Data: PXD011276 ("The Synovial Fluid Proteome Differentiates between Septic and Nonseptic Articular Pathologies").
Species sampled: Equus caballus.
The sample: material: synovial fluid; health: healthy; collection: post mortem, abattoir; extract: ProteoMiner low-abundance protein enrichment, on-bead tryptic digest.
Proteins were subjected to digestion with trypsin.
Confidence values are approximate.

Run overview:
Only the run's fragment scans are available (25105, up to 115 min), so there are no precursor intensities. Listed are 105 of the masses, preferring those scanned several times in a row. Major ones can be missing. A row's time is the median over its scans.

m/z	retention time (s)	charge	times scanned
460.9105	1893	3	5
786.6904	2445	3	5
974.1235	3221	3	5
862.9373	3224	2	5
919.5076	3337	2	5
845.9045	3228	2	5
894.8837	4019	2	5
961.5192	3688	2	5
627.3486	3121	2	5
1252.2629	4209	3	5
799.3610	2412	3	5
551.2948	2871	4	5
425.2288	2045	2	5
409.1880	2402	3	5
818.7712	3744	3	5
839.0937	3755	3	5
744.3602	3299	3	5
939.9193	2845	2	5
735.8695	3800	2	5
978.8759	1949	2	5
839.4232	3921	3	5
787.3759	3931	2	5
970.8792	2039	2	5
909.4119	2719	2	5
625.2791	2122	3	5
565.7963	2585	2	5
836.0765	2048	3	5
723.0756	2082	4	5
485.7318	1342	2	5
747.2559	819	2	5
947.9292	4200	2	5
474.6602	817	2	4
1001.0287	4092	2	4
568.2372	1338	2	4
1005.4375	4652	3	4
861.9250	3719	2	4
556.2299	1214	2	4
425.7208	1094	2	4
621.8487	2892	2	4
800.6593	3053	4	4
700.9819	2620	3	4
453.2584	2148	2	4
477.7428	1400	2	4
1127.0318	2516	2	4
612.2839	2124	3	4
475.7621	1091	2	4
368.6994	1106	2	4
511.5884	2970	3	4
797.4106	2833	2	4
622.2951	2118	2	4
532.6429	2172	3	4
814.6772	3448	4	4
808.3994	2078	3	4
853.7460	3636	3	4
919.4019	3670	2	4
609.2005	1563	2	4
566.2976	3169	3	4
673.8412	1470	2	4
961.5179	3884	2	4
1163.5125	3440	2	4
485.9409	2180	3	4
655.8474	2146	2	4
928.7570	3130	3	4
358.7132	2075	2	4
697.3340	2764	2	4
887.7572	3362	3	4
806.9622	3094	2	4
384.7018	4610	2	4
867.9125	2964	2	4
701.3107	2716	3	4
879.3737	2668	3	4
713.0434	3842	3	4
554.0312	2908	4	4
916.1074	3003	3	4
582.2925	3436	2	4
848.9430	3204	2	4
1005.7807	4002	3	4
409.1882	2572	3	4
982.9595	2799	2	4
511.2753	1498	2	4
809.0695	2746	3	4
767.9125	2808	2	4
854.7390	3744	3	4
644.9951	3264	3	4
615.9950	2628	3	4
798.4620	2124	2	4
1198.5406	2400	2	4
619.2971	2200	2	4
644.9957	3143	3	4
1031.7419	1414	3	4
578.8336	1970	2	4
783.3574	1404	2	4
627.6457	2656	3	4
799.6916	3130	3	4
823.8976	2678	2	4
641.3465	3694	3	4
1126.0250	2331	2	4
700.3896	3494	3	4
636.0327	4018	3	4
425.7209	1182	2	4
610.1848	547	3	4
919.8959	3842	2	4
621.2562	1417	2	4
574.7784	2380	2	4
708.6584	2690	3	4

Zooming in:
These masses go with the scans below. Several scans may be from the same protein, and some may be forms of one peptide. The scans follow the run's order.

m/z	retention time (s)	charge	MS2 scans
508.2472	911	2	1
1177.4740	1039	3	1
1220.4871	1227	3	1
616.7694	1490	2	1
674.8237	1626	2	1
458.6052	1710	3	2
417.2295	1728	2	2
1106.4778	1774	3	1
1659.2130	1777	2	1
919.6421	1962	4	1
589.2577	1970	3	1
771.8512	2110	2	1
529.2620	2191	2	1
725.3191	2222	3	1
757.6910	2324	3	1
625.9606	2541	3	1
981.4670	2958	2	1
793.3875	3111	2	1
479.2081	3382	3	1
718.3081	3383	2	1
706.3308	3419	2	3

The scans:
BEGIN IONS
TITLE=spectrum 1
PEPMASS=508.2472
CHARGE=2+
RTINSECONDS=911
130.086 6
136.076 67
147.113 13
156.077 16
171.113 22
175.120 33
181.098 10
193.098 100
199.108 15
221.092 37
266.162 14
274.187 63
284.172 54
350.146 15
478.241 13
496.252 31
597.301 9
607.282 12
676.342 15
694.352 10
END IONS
Match: GYTPTPDHK
Est. probability: 0.99
Annotated peaks:
a2 193.098
Imm-Y 136.076
y2 284.172
b2 221.092
y4 496.252
internal-TP-28 171.113
internal-TP 199.108
internal-PDH 350.146
y6-18 676.342
y2-18 266.162
y4-18 478.241
y1 147.113
y6 694.352
internal-TP-18 181.098
y5 597.301
y1-17 130.086

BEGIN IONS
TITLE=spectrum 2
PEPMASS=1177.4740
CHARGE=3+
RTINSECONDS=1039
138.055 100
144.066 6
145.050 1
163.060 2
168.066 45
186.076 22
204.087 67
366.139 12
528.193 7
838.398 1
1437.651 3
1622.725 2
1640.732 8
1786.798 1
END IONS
Match: no peptide assigned

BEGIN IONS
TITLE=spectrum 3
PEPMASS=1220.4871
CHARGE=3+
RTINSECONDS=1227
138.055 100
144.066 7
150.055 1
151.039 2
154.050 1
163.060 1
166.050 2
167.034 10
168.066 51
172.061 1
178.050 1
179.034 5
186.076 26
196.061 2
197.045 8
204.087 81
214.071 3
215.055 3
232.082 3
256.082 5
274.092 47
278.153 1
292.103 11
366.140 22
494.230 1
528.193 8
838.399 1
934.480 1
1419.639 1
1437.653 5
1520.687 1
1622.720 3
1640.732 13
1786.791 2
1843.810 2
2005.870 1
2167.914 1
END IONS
Match: EGALN[+2221.7878]DTKDSEMK
Est. probability: 0.90
Annotated peaks:
HexNAc fragment oxonium 138.055
HexNAc oxonium 204.087
HexNAc-2H2O oxonium 168.066
NeuAc-H2O oxonium 274.092
HexNAc-H2O oxonium 186.076
HexHexNAc oxonium 366.140
Y1 1640.732
NeuAc oxonium 292.103
Hex2HexNAc oxonium 528.193
HexNAc fragment oxonium 144.066
Y0 1437.653
Y1+Fuc 1786.791
Y2 1843.810
y7 838.399
y2 278.153
Y4 2167.914
Y3 2005.870
y4 494.230

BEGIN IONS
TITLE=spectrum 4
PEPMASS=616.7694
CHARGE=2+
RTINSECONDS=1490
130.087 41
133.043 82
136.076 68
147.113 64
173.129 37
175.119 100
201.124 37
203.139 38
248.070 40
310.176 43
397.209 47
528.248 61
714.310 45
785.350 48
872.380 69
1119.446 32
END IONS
Match: ISC[+57.0215]SAGEMSYK
Est. probability: 0.99
Annotated peaks:
Imm-C(cam) 133.043
y8 872.380
Imm-Y 136.076
y1 147.113
y4 528.248
y7 785.350
y3 397.209
y6 714.310
y2 310.176
y1-17 130.087
internal-SC[+57.0215] 248.070
a2 173.129
b2 201.124
y10 1119.446

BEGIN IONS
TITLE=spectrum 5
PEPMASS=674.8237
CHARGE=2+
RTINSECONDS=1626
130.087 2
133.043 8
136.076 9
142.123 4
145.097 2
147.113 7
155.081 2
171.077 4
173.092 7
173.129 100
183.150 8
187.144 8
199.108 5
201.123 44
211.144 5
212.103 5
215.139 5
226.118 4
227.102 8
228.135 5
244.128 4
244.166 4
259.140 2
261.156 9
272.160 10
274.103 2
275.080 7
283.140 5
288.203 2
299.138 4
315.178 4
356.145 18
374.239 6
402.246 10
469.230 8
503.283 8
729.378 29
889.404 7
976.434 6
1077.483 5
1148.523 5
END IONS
Match: SLATSC[+57.0215]PEELNK
Est. probability: 0.99
Annotated peaks:
a2 173.129
b2 201.123
y6 729.378
internal-PEE 356.145
b3 272.160
y2 261.156
internal-PEEL 469.230
Imm-C(cam) 133.043
y4 503.283
internal-PE 227.102
y1 147.113
y7 889.404
internal-AT 173.092
y3 374.239
y8 976.434
y10 1148.523
internal-LN 228.135
y9 1077.483
internal-PE-28 199.108
a3 244.166
y2-17 244.128
internal-AT-28 145.097
y1-17 130.087
internal-AT-18 155.081

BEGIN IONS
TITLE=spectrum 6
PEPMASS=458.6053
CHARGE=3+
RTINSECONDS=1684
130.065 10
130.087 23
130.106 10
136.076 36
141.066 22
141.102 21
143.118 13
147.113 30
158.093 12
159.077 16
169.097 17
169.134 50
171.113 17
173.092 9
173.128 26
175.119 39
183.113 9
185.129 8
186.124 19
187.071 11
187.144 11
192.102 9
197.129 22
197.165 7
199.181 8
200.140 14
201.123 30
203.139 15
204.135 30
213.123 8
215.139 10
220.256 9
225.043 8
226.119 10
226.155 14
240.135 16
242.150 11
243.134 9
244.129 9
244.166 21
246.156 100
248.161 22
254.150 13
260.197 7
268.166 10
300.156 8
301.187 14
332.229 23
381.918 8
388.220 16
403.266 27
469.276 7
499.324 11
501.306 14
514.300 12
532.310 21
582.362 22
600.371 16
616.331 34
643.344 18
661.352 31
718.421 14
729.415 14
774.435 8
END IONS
Match: KSLLGTLEEAK[+57.0215]K
Est. probability: 0.70
Alternative assignments: other (0.30)
Annotated peaks:
y5 661.352
y1 147.113
y3 403.266
y1-17 130.087
y2 332.229
b6-18 582.362
y4 532.310
y5-18 643.344
b6 600.371
y4-18 514.300
b5 499.324
y6 774.435

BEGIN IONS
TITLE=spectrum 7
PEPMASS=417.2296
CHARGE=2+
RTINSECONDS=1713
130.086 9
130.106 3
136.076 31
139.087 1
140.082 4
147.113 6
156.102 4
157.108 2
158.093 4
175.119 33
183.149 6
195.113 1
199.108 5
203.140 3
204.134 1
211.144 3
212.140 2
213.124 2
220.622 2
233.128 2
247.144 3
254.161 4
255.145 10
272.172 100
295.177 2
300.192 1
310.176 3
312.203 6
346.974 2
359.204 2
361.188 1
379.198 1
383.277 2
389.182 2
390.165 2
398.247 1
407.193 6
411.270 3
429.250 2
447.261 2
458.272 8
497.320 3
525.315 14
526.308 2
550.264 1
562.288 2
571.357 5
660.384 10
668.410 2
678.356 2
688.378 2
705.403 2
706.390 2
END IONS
Match: no reliable match

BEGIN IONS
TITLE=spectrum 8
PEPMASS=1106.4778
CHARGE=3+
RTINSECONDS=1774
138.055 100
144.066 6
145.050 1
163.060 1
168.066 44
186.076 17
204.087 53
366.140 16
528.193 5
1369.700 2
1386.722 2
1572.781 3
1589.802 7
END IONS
Match: no peptide assigned

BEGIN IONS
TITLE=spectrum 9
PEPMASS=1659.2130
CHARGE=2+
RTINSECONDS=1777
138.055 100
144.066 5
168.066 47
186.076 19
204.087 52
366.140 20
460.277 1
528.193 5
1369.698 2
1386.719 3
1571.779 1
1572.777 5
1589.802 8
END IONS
Match: no confident match

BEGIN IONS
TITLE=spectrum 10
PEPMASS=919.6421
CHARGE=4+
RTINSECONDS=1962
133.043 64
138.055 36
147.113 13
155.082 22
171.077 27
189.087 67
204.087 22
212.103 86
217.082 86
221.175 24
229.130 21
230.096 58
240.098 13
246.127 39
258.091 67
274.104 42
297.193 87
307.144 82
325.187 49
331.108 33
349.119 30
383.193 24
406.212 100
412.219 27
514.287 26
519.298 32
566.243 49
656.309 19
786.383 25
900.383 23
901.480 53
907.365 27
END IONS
Match: SEGSPGGISTC[+57.0215]LPC[+57.0215]PDENHTSRPGSTSPEDC[+57.0215]VC[+57.0215]K
Est. probability: 0.60
Alternative assignments: other (0.40)
Annotated peaks:
y3 406.212
internal-PGG 212.103
b2 217.082
y2 307.144
a2 189.087
Imm-C(cam) 133.043
y4 566.243
internal-PGGI 325.187
b3 274.104
internal-STC[+57.0215]-18 331.108
internal-STC[+57.0215] 349.119
internal-PGGIS 412.219
y7 907.365
y1 147.113

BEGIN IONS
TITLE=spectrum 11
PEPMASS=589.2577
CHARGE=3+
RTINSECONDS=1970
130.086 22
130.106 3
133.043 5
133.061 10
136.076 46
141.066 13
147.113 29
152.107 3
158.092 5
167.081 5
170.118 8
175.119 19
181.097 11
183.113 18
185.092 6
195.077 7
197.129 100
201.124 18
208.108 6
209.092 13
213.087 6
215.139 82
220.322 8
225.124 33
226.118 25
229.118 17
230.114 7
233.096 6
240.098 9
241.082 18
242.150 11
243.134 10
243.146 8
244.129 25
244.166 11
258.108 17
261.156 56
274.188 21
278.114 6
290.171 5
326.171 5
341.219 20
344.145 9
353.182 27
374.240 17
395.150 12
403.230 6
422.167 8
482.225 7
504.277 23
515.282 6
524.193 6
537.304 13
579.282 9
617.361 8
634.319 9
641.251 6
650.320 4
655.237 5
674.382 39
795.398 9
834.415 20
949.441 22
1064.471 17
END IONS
Match: ELQEMSTQGSNYINK + an aluminium ion in place of three protons (+23.958 Da) (site open)
Est. probability: 0.90
Annotated peaks:
y2 261.156
Imm-Y 136.076
y1 147.113
y2-17 244.129
y1-17 130.086
y3 374.240
y4 537.304
b3 395.150
y5-17 634.319
y7 795.398
internal-GSNY 422.167
y2-18 243.146
b4 524.193
b5 655.237

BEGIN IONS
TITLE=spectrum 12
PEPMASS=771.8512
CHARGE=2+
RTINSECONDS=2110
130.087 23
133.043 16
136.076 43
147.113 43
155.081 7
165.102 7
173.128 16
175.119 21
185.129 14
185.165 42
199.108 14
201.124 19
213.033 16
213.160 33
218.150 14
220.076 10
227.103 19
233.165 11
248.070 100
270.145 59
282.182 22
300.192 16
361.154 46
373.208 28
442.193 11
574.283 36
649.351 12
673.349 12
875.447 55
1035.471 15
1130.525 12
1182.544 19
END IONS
Match: SC[+57.0215]LFC[+57.0215]PENTSTVK
Est. probability: 0.99
Annotated peaks:
b2 248.070
y8 875.447
b3 361.154
y1 147.113
y1-17 130.087
y10 1182.544
Imm-C(cam) 133.043
y9 1035.471
y6 649.351
internal-PENT 442.193
a2 220.076

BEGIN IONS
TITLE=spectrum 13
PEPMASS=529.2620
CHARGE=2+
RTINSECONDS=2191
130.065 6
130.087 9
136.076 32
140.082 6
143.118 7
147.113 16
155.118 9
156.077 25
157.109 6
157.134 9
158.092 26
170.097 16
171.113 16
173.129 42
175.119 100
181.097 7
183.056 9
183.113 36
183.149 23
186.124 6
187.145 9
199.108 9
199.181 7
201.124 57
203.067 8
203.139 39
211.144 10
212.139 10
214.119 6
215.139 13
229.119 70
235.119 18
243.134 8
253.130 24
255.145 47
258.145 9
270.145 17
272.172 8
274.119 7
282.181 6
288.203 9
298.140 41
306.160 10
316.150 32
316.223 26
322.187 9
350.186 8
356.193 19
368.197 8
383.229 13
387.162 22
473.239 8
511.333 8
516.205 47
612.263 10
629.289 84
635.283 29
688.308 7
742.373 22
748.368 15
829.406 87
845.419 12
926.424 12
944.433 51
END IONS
Match: IDSLLEN[-17.0265]DR
Est. probability: 0.75
Alternative assignments: other (0.25)
Annotated peaks:
y1 175.119
y7 829.406
y5 629.289
b2 229.119
a2 201.124
y8 944.433
y4 516.205
b3-18 298.140
b3 316.150
y1-17 158.092
y6 742.373
y3 387.162
internal-LE-28 215.139
y8-18 926.424
y5-17 612.263
internal-LE 243.134
internal-DS 203.067
y1-18 157.109

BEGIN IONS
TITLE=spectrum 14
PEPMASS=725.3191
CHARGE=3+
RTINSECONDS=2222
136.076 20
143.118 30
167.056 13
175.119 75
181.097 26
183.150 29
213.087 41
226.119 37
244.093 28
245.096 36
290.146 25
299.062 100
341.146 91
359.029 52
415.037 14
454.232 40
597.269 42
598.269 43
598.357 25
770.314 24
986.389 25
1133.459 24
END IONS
Match: LPDQLPM[+15.9949]TEFSEGDNH[+57.0215]DR
Est. probability: 0.30
Alternative assignments: LPDQLP[+15.9949]MTEFSEGDNH[+57.0215]DR (0.05); other (0.65)
Localization is not certain.
Annotated peaks, assuming the first:
internal-PDQ 341.146
y1 175.119
y4 598.269
b4 454.232
a2 183.150
y8 986.389
y2 290.146
y9 1133.459
y6 770.314

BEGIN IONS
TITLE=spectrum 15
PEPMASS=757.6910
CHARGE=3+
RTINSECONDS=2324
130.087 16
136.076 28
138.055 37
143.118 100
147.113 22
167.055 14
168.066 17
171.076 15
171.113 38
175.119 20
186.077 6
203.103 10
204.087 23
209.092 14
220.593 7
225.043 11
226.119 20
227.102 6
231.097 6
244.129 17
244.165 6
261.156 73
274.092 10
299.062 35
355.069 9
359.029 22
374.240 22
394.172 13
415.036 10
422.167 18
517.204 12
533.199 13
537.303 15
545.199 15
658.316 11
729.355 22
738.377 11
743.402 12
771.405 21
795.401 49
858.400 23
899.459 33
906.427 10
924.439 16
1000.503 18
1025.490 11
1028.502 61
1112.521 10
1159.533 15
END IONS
Relative to scan 11, the neutral mass is about 505.30 Da heavier. The peaks in common include scan 11's y1, y2, y3, y4 and y7.
Match: AVSDRELQEMSTQ[+0.9840]GSNYINK
Est. probability: 0.99
Annotated peaks:
a2 143.118
y2 261.156
b9 1028.502
y7 795.401
b2 171.113
b8 899.459
Imm-Y 136.076
y1 147.113
y3 374.240
b7 771.405
a9 1000.503
internal-GSNY 422.167
y2-17 244.129
y8 924.439
y1-17 130.087
y4 537.303
b10 1159.533
a7 743.402
y9 1025.490
y6 738.377
b6 658.316
y10 1112.521
y8-18 906.427
internal-TQ[+0.9840]-28 203.103
internal-TQ[+0.9840] 231.097

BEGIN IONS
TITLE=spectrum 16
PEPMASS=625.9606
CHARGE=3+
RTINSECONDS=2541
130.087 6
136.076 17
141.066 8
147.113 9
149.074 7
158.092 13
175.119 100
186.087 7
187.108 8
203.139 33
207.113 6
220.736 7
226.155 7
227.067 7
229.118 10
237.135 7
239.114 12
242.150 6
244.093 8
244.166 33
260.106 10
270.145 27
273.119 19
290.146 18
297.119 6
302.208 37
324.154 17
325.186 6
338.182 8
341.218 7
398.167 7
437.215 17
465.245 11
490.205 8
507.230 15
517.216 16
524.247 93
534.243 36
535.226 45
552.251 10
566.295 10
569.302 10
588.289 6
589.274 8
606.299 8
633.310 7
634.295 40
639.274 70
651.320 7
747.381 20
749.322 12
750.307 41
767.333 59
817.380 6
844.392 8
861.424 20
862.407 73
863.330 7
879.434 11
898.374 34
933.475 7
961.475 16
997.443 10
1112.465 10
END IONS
Match: [+57.0215]-QQTHVLDVMQDSFDR
Est. probability: 0.50
Alternative assignments: QQTH[+57.0215]VLDVMQDSFDR (0.05); other (0.45)
Localization is not certain.
Annotated peaks, assuming the first:
y1 175.119
y4 524.247
b7-17 862.407
y5 639.274
y6 767.333
b4-17 535.226
y6-17 750.307
b5-17 634.295
b4-18 534.243
y7 898.374
b7-18 861.424
b6-17 747.381
y2-17 273.119
y2 290.146
y3 437.215
b8-17 961.475
a1 158.092
y6-18 749.322
internal-TH 239.114
internal-HVLD 465.245
b7 879.434
b4 552.251
y8 997.443
internal-MQ 260.106
y9 1112.465
internal-LD 229.118
internal-THV 338.182
internal-QD 244.093
b5 651.320
b3-17 398.167
internal-HV 237.135
b1 186.087
b5-18 633.310
b2-17 297.119

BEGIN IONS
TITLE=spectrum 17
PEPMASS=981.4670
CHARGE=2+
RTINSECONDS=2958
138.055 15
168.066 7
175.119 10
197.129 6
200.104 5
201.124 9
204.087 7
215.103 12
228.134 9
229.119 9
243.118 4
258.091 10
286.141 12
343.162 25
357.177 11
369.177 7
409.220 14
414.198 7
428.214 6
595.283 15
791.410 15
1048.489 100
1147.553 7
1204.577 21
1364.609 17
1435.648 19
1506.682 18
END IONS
Match: GAVDIAAC[+57.0215]GVPC[+57.0215]PVGEFSR
Est. probability: 0.99
Annotated peaks:
y9 1048.489
b4 343.162
y11 1204.577
y13 1435.648
y14 1506.682
y12 1364.609
y7 791.410
y5 595.283
y3 409.220
internal-AVD 286.141
internal-VD 215.103
internal-PC[+57.0215] 258.091
y1 175.119
b3 228.134
internal-DI-28 201.124
internal-DI 229.119
y10 1147.553
internal-VP 197.129

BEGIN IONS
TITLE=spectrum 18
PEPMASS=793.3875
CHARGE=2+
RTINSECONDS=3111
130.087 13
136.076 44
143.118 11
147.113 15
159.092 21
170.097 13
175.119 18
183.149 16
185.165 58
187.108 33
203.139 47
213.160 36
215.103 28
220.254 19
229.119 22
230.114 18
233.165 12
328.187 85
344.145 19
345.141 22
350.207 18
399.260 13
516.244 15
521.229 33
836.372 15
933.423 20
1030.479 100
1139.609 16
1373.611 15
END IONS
Match: VIDVEPPSIDWC[+57.0215]R
Est. probability: 0.99
Annotated peaks:
y8 1030.479
b3 328.187
a2 185.165
b2 213.160
internal-DV-28 187.108
y3 521.229
internal-DV 215.103
internal-ID 229.119
Imm-W 159.092
y7 933.423
internal-DVE 344.145
y1 175.119
y6 836.372
y11 1373.611

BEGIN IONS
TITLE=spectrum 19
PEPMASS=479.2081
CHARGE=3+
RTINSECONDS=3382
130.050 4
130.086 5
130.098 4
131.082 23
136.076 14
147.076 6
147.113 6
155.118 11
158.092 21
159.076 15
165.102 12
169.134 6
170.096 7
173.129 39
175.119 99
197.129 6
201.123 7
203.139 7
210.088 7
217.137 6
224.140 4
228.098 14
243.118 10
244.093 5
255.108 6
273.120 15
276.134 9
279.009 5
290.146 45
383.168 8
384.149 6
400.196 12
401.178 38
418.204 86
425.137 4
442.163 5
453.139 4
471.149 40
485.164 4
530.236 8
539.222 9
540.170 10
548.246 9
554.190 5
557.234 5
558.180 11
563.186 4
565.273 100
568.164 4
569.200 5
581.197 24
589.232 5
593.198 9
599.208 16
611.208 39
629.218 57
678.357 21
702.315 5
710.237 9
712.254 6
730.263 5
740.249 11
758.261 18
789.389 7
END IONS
Match: ASSIMDELFQDR with an aluminium ion in place of three protons (+23.958 Da) (unlocalised)
Est. probability: 0.90
Annotated peaks:
y4 565.273
y1 175.119
y3 418.204
b6 629.218
y2 290.146
internal-SIMD[+23.9581] 471.149
b6-18 611.208
internal-SI-28 173.129
y3-17 401.178
a2 131.082
y5 678.357
y1-17 158.092
b7 758.261
b2 159.076
y2-17 273.120
b3-18 228.098
y3-18 400.196
b7-18 740.249
internal-FQ 276.134
y4-17 548.246
y8^2 539.222
internal-SI 201.123
y6-18 789.389
a7 730.263
internal-QD 244.093

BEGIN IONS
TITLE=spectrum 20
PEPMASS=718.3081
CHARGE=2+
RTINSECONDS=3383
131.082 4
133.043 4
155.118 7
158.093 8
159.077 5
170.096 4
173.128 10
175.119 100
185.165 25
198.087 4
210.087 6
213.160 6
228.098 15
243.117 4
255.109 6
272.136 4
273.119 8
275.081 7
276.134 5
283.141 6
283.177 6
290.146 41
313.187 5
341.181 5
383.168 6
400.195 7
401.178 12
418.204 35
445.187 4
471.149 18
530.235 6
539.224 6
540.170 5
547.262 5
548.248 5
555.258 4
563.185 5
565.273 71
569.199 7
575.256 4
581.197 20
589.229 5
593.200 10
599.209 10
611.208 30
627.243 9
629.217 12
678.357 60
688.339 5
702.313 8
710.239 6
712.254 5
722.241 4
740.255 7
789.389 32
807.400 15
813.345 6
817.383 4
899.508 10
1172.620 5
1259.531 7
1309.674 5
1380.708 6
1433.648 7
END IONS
Same neutral mass as scan 19, in a different charge state and at about the same time. Shared peaks include that scan's b2, b6, y1, y2, y3, y4 and y5.
Match: ASSIMDELFQDR plus an aluminium ion in place of three protons (+23.958 Da), site not determined
Est. probability: 0.90
Annotated peaks:
y1 175.119
y4 565.273
y5 678.357
y2 290.146
y3 418.204
y6-18 789.389
b6-18 611.208
internal-SIMD[+23.9581] 471.149
b3-18 228.098
y6 807.400
y3-17 401.178
b6 629.217
y2-17 273.119
y1-17 158.093
y10-18 1259.531
y3-18 400.195
b7-18 740.255
internal-FQ 276.134
y4-18 547.262
b4-18 341.181
b2 159.077
y4-17 548.248
y2-18 272.136
a2 131.082

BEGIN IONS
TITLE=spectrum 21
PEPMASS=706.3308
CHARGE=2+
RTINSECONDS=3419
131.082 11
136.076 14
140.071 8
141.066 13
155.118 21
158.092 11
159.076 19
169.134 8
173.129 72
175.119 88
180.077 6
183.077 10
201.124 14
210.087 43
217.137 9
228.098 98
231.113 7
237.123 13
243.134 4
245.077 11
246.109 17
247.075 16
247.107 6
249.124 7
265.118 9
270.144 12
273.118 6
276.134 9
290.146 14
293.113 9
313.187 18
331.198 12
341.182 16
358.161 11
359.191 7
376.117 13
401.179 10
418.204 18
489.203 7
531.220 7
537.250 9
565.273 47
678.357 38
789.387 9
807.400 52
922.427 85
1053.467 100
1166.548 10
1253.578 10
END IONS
Relative to scan 20, the neutral mass is about 23.95 Da lighter. Recurring here: scan 20's b2, y1, y2, y3, y4, y5 and y6.
Match: ASSIMDELFQDR
Est. probability: 0.99
Annotated peaks:
y8 1053.467
b3-18 228.098
y1 175.119
y7 922.427
internal-SI-28 173.129
y6 807.400
y4 565.273
y5 678.357
b2 159.076
y3 418.204
b3 246.109
internal-MD 247.075
b4-18 341.182
y2 290.146
internal-SI 201.124
internal-MDE 376.117
b2-18 141.066
a4 331.198
internal-DE 245.077
y1-17 158.092
a2 131.082
internal-DEL 358.161
y3-17 401.179
y10 1253.578
y9 1166.548
y6-18 789.387
internal-FQ 276.134
b4 359.191
internal-IMDE 489.203
y2-17 273.118
internal-EL 243.134

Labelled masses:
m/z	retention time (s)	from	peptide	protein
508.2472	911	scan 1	GYTPTPDHK	LTBP1
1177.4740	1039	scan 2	unknown	-
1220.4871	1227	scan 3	EGALN[+2221.7878]DTKDSEMK	CLU
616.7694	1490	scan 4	ISC[+57.0215]SAGEMSYK	SVEP1
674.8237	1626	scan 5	SLATSC[+57.0215]PEELNK	SVEP1
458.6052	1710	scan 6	KSLLGTLEEAK[+57.0215]K (uncertain)	CLU, if the peptide is right
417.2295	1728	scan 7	unknown	-
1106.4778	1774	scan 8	unknown	-
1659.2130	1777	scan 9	unknown	-
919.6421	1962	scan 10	SEGSPGGISTC[+57.0215]LPC[+57.0215]PDENHTSRPGSTSPEDC[+57.0215]VC[+57.0215]K (uncertain)	SVEP1, if the peptide is right
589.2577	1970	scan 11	ELQEMSTQGSNYINK and an aluminium ion in place of three protons (+23.958 Da), position not fixed by the fragments	CLU
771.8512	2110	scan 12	SC[+57.0215]LFC[+57.0215]PENTSTVK	SVEP1
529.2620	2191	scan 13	IDSLLEN[-17.0265]DR (uncertain)	CLU, if the peptide is right
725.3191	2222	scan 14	LPDQLPM[+15.9949]TEFSEGDNH[+57.0215]DR (only a guess)	CLU, if the peptide is right
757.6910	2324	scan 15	AVSDRELQEMSTQ[+0.9840]GSNYINK	CLU
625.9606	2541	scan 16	[+57.0215]-QQTHVLDVMQDSFDR (uncertain)	CLU, if the peptide is right
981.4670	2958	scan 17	GAVDIAAC[+57.0215]GVPC[+57.0215]PVGEFSR	SVEP1
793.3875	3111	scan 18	VIDVEPPSIDWC[+57.0215]R	SVEP1
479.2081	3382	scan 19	ASSIMDELFQDR, carrying an aluminium ion in place of three protons (+23.958 Da) at an undetermined site	CLU
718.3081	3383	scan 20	ASSIMDELFQDR, carrying an aluminium ion in place of three protons (+23.958 Da) at an undetermined site	CLU
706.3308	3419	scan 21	ASSIMDELFQDR	CLU

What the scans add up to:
- Scans 3, 11, 15, 19, 20 and 21: 4 peptides of Clusterin (CLU, Q29482). These scans cover residues 24-43, 81-93 and 182-193 of its 449 residues. Scans 6, 13, 14 and 16 may belong here too.
- Scans 4, 5, 12, 17 and 18: 5 peptides of Sushi, von Willebrand factor type A, EGF and pentraxin domain-containing protein 1 (SVEP1, F6Z058). These scans cover residues 449-459, 642-654, 1084-1096, 1098-1116 and 1590-1601 of its 3602 residues. Scan 10 may belong here too.